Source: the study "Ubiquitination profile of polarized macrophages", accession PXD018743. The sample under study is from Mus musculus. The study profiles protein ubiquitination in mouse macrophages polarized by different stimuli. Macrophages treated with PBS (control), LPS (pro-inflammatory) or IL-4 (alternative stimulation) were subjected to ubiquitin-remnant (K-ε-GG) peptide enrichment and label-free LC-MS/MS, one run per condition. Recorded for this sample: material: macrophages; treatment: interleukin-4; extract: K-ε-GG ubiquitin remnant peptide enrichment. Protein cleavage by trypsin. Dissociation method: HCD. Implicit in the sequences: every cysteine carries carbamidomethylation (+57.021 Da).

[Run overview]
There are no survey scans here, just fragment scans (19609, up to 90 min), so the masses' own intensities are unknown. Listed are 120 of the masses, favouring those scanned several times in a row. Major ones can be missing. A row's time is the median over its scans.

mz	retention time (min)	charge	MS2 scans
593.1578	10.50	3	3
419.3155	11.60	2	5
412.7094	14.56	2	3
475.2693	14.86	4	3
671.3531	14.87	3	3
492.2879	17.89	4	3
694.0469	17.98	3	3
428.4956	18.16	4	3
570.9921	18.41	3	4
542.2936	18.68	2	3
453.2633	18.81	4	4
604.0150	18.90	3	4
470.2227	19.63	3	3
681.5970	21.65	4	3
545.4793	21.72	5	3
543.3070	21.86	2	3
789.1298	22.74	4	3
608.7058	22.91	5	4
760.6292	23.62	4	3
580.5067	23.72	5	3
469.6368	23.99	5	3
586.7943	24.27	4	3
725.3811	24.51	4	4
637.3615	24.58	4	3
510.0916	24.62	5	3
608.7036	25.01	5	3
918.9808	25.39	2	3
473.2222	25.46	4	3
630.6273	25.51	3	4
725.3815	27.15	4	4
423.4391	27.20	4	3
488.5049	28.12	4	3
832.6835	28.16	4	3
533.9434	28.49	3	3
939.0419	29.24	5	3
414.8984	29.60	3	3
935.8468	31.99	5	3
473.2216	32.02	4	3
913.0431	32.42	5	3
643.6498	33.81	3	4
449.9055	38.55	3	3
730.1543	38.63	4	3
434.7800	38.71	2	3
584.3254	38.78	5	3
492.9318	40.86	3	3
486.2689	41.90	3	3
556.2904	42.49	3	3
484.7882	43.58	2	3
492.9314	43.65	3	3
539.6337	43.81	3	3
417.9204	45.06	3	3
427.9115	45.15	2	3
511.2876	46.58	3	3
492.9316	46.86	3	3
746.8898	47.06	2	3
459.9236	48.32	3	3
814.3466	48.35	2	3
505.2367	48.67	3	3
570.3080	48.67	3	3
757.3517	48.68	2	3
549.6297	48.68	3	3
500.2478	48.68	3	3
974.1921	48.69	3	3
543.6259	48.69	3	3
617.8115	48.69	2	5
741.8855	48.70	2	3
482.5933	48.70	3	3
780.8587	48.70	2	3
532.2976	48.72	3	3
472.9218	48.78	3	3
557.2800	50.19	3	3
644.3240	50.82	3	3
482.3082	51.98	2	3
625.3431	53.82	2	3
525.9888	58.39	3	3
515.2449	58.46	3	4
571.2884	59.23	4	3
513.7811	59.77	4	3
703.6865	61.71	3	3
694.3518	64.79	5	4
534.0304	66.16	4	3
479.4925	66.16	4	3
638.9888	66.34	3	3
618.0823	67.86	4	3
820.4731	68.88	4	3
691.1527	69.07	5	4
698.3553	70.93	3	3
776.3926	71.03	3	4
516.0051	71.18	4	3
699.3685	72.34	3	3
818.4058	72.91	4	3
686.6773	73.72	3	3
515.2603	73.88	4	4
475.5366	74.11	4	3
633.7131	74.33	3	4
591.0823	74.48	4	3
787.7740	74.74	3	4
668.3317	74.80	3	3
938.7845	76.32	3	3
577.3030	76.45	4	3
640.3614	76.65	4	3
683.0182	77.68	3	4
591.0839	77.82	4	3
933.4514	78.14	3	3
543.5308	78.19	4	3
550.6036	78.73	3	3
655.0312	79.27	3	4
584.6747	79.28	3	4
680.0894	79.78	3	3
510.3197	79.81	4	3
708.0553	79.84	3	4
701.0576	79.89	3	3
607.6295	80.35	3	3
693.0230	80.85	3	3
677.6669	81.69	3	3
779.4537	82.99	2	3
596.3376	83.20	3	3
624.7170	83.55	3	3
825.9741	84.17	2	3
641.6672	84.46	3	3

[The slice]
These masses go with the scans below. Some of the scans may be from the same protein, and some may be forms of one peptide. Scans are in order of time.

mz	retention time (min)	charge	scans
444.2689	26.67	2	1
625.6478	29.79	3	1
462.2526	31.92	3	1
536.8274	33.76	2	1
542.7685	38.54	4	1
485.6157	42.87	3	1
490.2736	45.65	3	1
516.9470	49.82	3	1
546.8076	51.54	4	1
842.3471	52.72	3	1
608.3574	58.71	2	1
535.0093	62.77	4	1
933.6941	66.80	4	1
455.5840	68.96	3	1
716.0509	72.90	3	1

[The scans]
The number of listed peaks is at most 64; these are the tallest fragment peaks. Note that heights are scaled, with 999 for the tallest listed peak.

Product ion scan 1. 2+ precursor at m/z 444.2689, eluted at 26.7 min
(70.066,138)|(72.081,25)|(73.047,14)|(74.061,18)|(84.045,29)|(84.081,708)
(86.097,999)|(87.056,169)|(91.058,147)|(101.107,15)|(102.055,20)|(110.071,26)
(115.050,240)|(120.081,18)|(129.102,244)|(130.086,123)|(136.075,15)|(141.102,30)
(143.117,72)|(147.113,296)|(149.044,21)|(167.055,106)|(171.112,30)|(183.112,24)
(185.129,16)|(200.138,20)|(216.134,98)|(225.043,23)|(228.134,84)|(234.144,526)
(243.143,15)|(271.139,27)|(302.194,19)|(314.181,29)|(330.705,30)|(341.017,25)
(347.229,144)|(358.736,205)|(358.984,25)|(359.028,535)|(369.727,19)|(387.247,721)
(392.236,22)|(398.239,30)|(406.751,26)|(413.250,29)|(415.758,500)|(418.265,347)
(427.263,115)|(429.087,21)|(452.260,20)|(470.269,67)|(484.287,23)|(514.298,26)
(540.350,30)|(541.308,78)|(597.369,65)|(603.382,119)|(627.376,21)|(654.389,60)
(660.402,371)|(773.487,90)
Match: GGLK[+114.0429]ALSK [0.99]
Protein: Ras GTPase-activating-like protein IQGAP1 (Iqgap1, Q9JKF1)
Ion assignments: 84.081 [imm(K-NH3)], 86.097 [imm(L/I)], 87.056 [a(2)], 101.107 [imm(K)], 115.050 [b(2)], 129.102 [y(1)-H2O], 130.086 [y(1)-NH3], 143.117 [internal-GL-CO], 147.113 [y(1)], 171.112 [internal-GL], 185.129 [internal-AL], 200.138 [a(3)], 216.134 [y(2)-H2O], 228.134 [b(3)], 234.144 [y(2)], 314.181 [internal-K[+114.0429]A], 330.705 [y(5)++], 347.229 [y(3)], 387.247 [y(6)++], 406.751 [y(7)-H2O++], 413.250 [internal-GLK[+114.0429]], 415.758 [y(7)++], 418.265 [y(4)], 427.263 [internal-LK[+114.0429]A], 452.260 [b(4)-H2O], 470.269 [b(4)], 484.287 [internal-GLK[+114.0429]A], 514.298 [internal-K[+114.0429]ALS], 540.350 [internal-LK[+114.0429]AL], 541.308 [b(5)], 654.389 [b(6)], 660.402 [y(5)], 773.487 [y(6)]

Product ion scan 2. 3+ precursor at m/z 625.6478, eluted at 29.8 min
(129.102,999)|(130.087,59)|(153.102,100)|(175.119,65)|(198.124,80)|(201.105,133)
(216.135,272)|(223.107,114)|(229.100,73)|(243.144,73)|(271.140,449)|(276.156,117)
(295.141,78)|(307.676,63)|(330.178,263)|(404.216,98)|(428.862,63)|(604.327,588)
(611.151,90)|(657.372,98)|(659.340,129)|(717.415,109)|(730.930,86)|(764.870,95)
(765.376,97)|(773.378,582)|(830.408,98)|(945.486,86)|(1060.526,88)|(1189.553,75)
Match: SK[+114.0429]PMKEDNNLSLQEK [0.98]
Protein: Ras GTPase-activating-like protein IQGAP1 (Iqgap1, Q9JKF1)
Ion assignments: 129.102 [y(1)-H2O], 130.087 [y(1)-NH3], 201.105 [internal-PM-CO], 229.100 [internal-PM], 276.156 [y(2)], 330.178 [b(2)], 404.216 [y(3)], 604.327 [y(5)], 659.340 [y(11)++], 717.415 [y(6)], 764.870 [y(13)-NH3++], 765.376 [y(13)-NH3++ M+1], 773.378 [y(13)++], 945.486 [y(8)], 1060.526 [y(9)], 1189.553 [y(10)]

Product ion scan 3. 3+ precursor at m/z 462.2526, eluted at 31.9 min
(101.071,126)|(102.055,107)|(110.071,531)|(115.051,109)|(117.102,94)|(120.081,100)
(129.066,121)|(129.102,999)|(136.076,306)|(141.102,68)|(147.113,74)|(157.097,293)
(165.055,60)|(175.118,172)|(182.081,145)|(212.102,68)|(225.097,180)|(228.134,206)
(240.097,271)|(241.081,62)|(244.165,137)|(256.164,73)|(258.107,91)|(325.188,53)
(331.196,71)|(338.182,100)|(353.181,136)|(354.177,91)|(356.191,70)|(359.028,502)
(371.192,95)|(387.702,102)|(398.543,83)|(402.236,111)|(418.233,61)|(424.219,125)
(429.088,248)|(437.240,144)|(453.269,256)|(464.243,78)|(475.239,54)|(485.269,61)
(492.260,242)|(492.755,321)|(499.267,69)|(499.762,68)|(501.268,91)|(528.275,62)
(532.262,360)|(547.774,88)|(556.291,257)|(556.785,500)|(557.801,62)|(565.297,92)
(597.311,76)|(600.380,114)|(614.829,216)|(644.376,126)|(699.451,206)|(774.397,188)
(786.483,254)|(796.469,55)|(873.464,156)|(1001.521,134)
Match: GVVQQVK[+114.0429]GHYR [0.99]
Protein: Major centromere autoantigen B (Cenpb, P27790)
Ion assignments: 101.071 [imm(Q)], 110.071 [imm(H)], 129.102 [a(2)], 136.076 [imm(Y)], 157.097 [b(2)], 175.118 [y(1)], 228.134 [internal-VQ], 256.164 [b(3)], 338.182 [y(2)], 356.191 [internal-VQQ], 387.702 [y(5)++], 437.240 [y(6)++], 475.239 [y(3)], 492.755 [y(7)-NH3++], 501.268 [y(7)++], 532.262 [y(4)], 556.785 [y(8)-NH3++], 565.297 [y(8)++], 597.311 [b(10)-NH3++], 614.829 [y(9)++], 774.397 [y(5)], 873.464 [y(6)], 1001.521 [y(7)]

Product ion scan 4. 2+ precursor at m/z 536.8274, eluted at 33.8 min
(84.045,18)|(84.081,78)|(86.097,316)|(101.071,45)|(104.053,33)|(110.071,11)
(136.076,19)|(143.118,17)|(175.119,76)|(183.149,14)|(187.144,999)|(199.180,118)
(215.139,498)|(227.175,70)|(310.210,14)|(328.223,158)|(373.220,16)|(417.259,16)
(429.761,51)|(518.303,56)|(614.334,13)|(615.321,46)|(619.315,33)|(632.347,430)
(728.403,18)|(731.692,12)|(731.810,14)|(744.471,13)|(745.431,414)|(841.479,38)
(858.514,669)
Match: TILLNTK[+114.0429]R [0.99]
Protein: Ras GTPase-activating-like protein IQGAP1 (Iqgap1, Q9JKF1)
Ion assignments: 86.097 [imm(L/I)], 175.119 [y(1)], 187.144 [a(2)], 199.180 [internal-IL-CO], 215.139 [b(2)], 227.175 [internal-IL], 310.210 [b(3)-H2O], 328.223 [b(3)], 373.220 [y(5)++], 417.259 [y(2)], 429.761 [y(6)++], 518.303 [y(3)], 614.334 [y(4)-H2O], 615.321 [y(4)-NH3], 632.347 [y(4)], 728.403 [y(5)-NH3], 745.431 [y(5)], 858.514 [y(6)]

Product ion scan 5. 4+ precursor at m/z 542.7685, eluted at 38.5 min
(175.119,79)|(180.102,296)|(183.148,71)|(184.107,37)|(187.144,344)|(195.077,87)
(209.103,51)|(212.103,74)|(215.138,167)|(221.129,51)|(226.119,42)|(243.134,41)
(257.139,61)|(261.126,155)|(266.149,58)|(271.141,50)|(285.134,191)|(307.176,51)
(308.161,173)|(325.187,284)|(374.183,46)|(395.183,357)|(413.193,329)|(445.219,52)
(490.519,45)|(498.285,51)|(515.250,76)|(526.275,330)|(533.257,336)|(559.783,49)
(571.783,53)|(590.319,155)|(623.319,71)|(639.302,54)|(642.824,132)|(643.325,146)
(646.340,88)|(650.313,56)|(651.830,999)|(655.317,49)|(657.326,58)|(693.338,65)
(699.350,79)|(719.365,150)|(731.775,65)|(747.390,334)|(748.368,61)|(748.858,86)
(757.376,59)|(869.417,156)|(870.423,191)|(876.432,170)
Match: unidentified

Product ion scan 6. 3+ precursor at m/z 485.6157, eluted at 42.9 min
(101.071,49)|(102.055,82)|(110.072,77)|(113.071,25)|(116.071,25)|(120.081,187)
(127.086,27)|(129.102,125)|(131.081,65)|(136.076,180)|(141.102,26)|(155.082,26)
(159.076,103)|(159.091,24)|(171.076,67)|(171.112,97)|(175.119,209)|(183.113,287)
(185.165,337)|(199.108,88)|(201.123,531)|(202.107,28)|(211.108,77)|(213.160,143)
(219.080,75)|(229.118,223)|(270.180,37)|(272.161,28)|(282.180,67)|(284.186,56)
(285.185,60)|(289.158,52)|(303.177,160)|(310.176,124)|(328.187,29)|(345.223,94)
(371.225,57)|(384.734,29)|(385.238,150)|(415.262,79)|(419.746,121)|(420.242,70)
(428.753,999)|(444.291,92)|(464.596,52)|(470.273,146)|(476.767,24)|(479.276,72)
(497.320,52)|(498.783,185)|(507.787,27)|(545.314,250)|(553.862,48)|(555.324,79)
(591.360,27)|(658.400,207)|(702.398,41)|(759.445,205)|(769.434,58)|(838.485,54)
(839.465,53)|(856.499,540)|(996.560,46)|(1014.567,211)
Match: EVVIGTPTLK[+114.0429]QR [0.99]
Protein: ATPase family gene 2 protein homolog B (Afg2b, A0A7N9VSG0)
Ion assignments: 101.071 [imm(Q)], 102.055 [a(1)], 131.081 [internal-GT-CO], 159.076 [internal-GT], 171.112 [internal-IG], 175.119 [y(1)], 185.165 [internal-VI-CO], 199.108 [internal-TP], 201.123 [a(2)], 211.108 [b(2)-H2O], 213.160 [internal-VI], 229.118 [b(2)], 270.180 [internal-VIG], 272.161 [internal-IGT], 303.177 [y(2)], 310.176 [b(3)-H2O], 328.187 [b(3)], 371.225 [y(5)-H2O++], 419.746 [y(6)-H2O++], 420.242 [y(6)-NH3++], 428.753 [y(6)++], 470.273 [y(7)-H2O++], 479.276 [y(7)++], 498.783 [y(8)-H2O++], 507.787 [y(8)++], 545.314 [y(3)], 555.324 [y(9)-H2O++], 658.400 [y(4)], 759.445 [y(5)], 838.485 [y(6)-H2O], 839.465 [y(6)-NH3], 856.499 [y(6)], 996.560 [y(8)-H2O], 1014.567 [y(8)]

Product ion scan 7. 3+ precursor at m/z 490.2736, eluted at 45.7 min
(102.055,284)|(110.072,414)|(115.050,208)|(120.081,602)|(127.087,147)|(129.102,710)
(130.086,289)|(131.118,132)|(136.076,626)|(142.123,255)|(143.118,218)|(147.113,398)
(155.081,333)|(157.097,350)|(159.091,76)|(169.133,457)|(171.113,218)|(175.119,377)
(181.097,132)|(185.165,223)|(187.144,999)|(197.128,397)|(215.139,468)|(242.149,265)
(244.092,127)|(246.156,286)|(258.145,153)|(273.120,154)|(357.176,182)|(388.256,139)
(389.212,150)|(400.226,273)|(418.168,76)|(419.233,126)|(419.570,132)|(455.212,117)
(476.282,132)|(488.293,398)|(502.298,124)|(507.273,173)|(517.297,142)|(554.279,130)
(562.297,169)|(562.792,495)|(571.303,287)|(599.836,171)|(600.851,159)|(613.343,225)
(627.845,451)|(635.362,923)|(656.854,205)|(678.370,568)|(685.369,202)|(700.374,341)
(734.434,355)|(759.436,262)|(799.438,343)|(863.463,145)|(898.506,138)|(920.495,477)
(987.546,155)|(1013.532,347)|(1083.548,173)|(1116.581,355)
Match: ITLQDVVSHSK[+114.0429]K [0.99]
Protein: Ras GTPase-activating-like protein IQGAP1 (Iqgap1, Q9JKF1)
Ion assignments: 110.072 [imm(H)], 129.102 [y(1)-H2O], 130.086 [y(1)-NH3], 147.113 [y(1)], 187.144 [a(2)], 197.128 [b(2)-H2O], 215.139 [b(2)], 357.176 [internal-LQD], 400.226 [y(6)++], 476.282 [y(3)], 507.273 [y(8)++], 554.279 [b(5)-NH3], 562.297 [y(9)-H2O++], 562.792 [y(9)-NH3++], 571.303 [b(5)], 613.343 [y(4)], 627.845 [y(10)++], 678.370 [y(11)++], 700.374 [y(5)], 799.438 [y(6)], 898.506 [y(7)], 1013.532 [y(8)]

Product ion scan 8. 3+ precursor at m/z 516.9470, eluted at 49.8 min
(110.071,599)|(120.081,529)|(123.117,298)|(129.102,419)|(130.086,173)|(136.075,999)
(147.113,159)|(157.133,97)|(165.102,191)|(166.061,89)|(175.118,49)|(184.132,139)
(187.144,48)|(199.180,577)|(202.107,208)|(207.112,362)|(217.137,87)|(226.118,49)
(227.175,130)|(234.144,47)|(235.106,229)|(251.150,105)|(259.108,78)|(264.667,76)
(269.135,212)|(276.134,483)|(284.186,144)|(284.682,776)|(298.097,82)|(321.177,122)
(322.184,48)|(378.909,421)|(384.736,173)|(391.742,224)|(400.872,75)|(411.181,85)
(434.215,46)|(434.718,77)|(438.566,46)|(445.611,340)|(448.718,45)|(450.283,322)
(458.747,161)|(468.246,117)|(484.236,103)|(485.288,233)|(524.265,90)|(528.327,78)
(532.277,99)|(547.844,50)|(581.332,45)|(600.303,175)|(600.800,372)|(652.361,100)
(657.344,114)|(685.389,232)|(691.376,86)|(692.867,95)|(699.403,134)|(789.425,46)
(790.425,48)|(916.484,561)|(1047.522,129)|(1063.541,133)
Match: LIFQMPQNK[+114.0429]STK [0.55]
Protein: Ras GTPase-activating-like protein IQGAP1 (Iqgap1, Q9JKF1) (or a close relative), if the peptide is right
Ion assignments: 120.081 [imm(F)], 129.102 [y(1)-H2O], 130.086 [y(1)-NH3], 147.113 [y(1)], 199.180 [a(2)], 227.175 [b(2)], 458.747 [y(7)++], 524.265 [y(8)++], 691.376 [y(5)], 916.484 [y(7)], 1047.522 [y(8)]
Likely also present: YAIHCIHAIFSSK/3 at m/z 516.27, with 234.144 [y(2)], 235.106 [b(2)], 321.177 [y(3)], 468.246 [y(4)], 581.332 [y(5)], 652.361 [y(6)], 789.425 [y(7)]

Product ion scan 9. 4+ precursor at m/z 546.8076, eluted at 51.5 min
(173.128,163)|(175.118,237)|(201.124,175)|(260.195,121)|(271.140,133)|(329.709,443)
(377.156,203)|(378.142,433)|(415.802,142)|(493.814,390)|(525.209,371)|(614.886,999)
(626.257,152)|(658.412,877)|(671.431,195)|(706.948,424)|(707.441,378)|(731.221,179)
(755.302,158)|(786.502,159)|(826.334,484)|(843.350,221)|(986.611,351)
Match: QEHFTEALK[+114.0429]TVKPSLTLK [0.90]
Protein: ATPase family gene 2 protein homolog B (Afg2b, A0A7N9VSG0)
Ion assignments: 173.128 [internal-TV-CO], 201.124 [internal-TV], 260.195 [y(2)], 329.709 [y(6)++], 377.156 [b(3)-H2O], 378.142 [b(3)-NH3], 493.814 [y(9)++], 525.209 [b(4)-NH3], 614.886 [y(10)++], 626.257 [b(5)-NH3], 658.412 [y(6)], 671.431 [y(11)++], 706.948 [y(12)++], 755.302 [b(6)-NH3], 786.502 [y(7)], 826.334 [b(7)-NH3], 843.350 [b(7)], 986.611 [y(9)]

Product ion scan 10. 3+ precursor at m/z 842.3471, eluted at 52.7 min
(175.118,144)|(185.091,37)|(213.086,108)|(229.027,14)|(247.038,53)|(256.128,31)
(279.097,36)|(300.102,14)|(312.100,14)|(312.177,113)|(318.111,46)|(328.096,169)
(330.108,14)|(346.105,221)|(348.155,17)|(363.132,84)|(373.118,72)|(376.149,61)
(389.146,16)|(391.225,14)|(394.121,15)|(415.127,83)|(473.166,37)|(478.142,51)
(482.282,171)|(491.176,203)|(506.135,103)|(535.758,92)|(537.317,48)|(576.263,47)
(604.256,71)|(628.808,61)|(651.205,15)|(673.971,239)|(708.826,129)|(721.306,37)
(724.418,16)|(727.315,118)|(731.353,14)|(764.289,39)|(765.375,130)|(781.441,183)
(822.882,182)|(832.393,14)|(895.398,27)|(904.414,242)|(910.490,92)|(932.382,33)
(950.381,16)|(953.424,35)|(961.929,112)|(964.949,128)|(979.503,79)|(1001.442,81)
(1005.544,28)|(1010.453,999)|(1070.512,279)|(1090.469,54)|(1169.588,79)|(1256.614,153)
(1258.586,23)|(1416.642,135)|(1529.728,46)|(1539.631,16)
Match: no peptide assigned

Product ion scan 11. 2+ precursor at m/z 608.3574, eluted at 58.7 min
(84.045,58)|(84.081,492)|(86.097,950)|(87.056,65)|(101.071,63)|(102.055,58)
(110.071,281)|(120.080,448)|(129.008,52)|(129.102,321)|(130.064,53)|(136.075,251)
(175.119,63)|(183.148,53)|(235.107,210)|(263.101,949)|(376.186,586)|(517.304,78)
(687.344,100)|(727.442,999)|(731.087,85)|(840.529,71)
Match: DFLIPIGK[+114.0429]AK [0.90]
Protein: Pyruvate dehydrogenase E1 component subunit beta, mitochondrial (Pdhb, Q9D051)
Ion assignments: 84.081 [imm(K-NH3)], 86.097 [imm(L/I)], 120.080 [imm(F)], 129.102 [y(1)-H2O], 235.107 [a(2)], 263.101 [b(2)], 376.186 [b(3)], 517.304 [y(4)], 727.442 [y(6)], 840.529 [y(7)]

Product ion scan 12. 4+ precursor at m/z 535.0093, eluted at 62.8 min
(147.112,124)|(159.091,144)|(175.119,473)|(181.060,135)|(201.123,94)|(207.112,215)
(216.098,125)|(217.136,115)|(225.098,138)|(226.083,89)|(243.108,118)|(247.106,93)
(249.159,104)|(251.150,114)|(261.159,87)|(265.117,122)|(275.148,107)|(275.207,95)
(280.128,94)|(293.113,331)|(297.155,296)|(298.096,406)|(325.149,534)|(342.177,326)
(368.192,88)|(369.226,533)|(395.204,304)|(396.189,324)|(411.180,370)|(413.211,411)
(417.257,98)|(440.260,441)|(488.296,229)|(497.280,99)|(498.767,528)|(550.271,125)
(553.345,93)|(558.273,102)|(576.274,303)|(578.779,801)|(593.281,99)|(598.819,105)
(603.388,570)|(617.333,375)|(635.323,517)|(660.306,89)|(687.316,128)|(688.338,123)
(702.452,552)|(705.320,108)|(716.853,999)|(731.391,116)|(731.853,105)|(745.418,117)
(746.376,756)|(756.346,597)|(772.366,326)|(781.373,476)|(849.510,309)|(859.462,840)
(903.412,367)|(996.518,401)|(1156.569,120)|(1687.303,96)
Match: QNVAYEYLCHLEEAK[+114.0429]R [0.99]
Protein: Ras GTPase-activating-like protein IQGAP1 (Iqgap1, Q9JKF1)
Ion assignments: 175.119 [y(1)], 225.098 [b(2)-H2O], 226.083 [b(2)-NH3], 243.108 [b(2)], 251.150 [internal-HL], 265.117 [internal-YE-CO], 293.113 [internal-YE], 298.096 [internal-CH], 325.149 [b(3)-NH3], 342.177 [b(3)], 395.204 [b(4)-H2O], 396.189 [b(4)-NH3], 411.180 [internal-LCH], 413.211 [b(4)], 417.257 [y(2)], 488.296 [y(3)], 498.767 [y(7)++], 576.274 [b(5)], 578.779 [y(8)++], 617.333 [y(4)], 635.323 [y(9)++], 687.316 [b(6)-H2O], 705.320 [b(6)], 716.853 [y(10)++], 746.376 [y(5)], 772.366 [y(11)-H2O++], 781.373 [y(11)++], 859.462 [y(6)], 996.518 [y(7)]

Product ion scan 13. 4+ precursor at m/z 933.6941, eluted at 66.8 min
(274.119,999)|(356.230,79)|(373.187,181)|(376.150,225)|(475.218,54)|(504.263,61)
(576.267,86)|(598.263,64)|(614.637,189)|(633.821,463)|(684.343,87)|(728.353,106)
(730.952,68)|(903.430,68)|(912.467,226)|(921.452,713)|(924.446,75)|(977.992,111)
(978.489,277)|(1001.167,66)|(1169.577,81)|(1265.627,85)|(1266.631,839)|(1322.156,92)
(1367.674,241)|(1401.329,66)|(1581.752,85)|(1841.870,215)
Match: SWVNQMESQTGEASK[+114.0429]LPYDVTPEQALSHEEVK [0.90]
Protein: Ras GTPase-activating-like protein IQGAP1 (Iqgap1, Q9JKF1)
Ion assignments: 274.119 [b(2)], 356.230 [internal-K[+114.0429]L], 373.187 [b(3)], 376.150 [internal-PYD], 475.218 [internal-PYDV], 504.263 [y(4)], 576.267 [internal-PYDVT], 598.263 [b(5)-NH3], 614.637 [y(16)+++], 633.821 [y(11)++], 684.343 [y(12)++], 728.353 [y(6)], 912.467 [y(8)], 921.452 [y(16)++], 977.992 [y(17)++], 1169.577 [y(10)], 1266.631 [y(11)], 1367.674 [y(12)], 1581.752 [y(14)], 1841.870 [y(16)]

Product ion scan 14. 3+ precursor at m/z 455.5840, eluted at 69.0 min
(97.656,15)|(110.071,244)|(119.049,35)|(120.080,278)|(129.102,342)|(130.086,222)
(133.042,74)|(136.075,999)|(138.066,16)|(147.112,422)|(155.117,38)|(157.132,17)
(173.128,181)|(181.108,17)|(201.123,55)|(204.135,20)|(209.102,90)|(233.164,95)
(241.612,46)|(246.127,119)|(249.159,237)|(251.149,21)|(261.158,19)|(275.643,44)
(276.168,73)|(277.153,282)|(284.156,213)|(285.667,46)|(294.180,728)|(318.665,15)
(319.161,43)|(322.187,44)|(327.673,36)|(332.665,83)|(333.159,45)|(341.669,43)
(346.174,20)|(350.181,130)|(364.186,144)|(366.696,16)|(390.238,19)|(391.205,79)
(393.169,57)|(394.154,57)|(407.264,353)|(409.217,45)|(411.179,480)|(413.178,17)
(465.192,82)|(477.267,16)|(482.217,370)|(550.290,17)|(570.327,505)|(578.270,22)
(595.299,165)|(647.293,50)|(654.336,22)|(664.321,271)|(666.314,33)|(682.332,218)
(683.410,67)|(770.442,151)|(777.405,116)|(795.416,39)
Match: CIHALSLYLFK [0.99]
Protein: Ras GTPase-activating-like protein IQGAP1 (Iqgap1, Q9JKF1) (or a close relative)
Ion assignments: 110.071 [imm(H)], 120.080 [imm(F)], 129.102 [y(1)-H2O], 130.086 [y(1)-NH3], 133.042 [a(1)], 136.075 [imm(Y)], 147.112 [y(1)], 173.128 [internal-LS-CO], 181.108 [internal-HA-CO], 201.123 [internal-LS], 204.135 [y(3)++], 209.102 [internal-HA], 233.164 [internal-LF-CO], 241.612 [b(4)++], 246.127 [a(2)], 251.149 [internal-IH], 261.158 [internal-LF], 276.168 [y(2)-H2O], 277.153 [y(2)-NH3], 285.667 [y(4)++], 294.180 [y(2)], 322.187 [internal-IHA], 332.665 [b(6)-H2O++], 341.669 [b(6)++], 346.174 [internal-SLY-H2O], 364.186 [internal-SLY], 390.238 [y(3)-NH3], 393.169 [b(3)-H2O], 407.264 [y(3)], 409.217 [internal-HALS], 411.179 [b(3)], 477.267 [internal-LSLY], 482.217 [b(4)], 570.327 [y(4)], 595.299 [b(5)], 654.336 [a(6)], 664.321 [b(6)-H2O], 682.332 [b(6)], 683.410 [y(5)], 770.442 [y(6)], 777.405 [b(7)-H2O], 795.416 [b(7)]

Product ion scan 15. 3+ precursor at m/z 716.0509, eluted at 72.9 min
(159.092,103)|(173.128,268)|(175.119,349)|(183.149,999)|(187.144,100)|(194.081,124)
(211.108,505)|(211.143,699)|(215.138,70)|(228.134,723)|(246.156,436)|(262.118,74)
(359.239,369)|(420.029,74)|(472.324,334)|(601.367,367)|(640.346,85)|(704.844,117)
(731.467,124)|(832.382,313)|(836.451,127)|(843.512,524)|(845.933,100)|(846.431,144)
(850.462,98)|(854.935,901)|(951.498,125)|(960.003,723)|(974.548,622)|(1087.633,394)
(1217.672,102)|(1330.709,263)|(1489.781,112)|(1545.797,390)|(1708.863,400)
Match: VQPIYGGTNEIMK[+114.0429]ELIAR [0.99]
Protein: Long-chain specific acyl-CoA dehydrogenase, mitochondrial (Acadl, P51174)
Ion assignments: 175.119 [y(1)], 183.149 [internal-PI-CO], 211.108 [b(2)-NH3], 211.143 [internal-PI], 228.134 [b(2)], 246.156 [y(2)], 359.239 [y(3)], 472.324 [y(4)], 601.367 [y(5)], 640.346 [b(6)-H2O], 843.512 [y(6)], 845.933 [y(14)-H2O++], 846.431 [y(14)-NH3++], 854.935 [y(14)++], 951.498 [y(16)-NH3++], 960.003 [y(16)++], 974.548 [y(7)], 1087.633 [y(8)], 1330.709 [y(10)], 1708.863 [y(14)]

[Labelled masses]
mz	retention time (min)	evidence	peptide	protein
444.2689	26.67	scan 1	GGLK[+114.0429]ALSK	Iqgap1
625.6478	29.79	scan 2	SK[+114.0429]PMKEDNNLSLQEK	Iqgap1
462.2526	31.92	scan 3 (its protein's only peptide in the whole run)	GVVQQVK[+114.0429]GHYR	Cenpb (rests on one peptide)
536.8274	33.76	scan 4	TILLNTK[+114.0429]R	Iqgap1
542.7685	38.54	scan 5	no label	-
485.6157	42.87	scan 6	EVVIGTPTLK[+114.0429]QR	Afg2b
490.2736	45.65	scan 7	ITLQDVVSHSK[+114.0429]K	Iqgap1
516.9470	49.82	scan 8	LIFQMPQNK[+114.0429]STK (uncertain)	Iqgap1 (or a close relative), if the peptide is right
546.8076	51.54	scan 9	QEHFTEALK[+114.0429]TVKPSLTLK	Afg2b
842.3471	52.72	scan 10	no label	-
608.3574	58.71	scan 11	DFLIPIGK[+114.0429]AK	Pdhb
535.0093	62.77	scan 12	QNVAYEYLCHLEEAK[+114.0429]R	Iqgap1
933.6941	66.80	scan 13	SWVNQMESQTGEASK[+114.0429]LPYDVTPEQALSHEEVK	Iqgap1
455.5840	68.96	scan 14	CIHALSLYLFK	Iqgap1 (or a close relative)
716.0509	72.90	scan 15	VQPIYGGTNEIMK[+114.0429]ELIAR	Acadl

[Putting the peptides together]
- Scans 1, 2, 4, 7, 12, 13 and 14: 7 peptides of Ras GTPase-activating-like protein IQGAP1 (Iqgap1, Q9JKF1). These scans cover residues 37-52, 151-161, 925-936, 956-963, 1097-1128, 1383-1390 and 1441-1455 of its 1657 residues. 1 of the peptides could also come from a close relative. Scan 8 may belong here too.
- Scans 6 and 9: 2 peptides of ATPase family gene 2 protein homolog B (Afg2b, A0A7N9VSG0). These scans cover residues 358-369 and 711-728 of its 747 residues.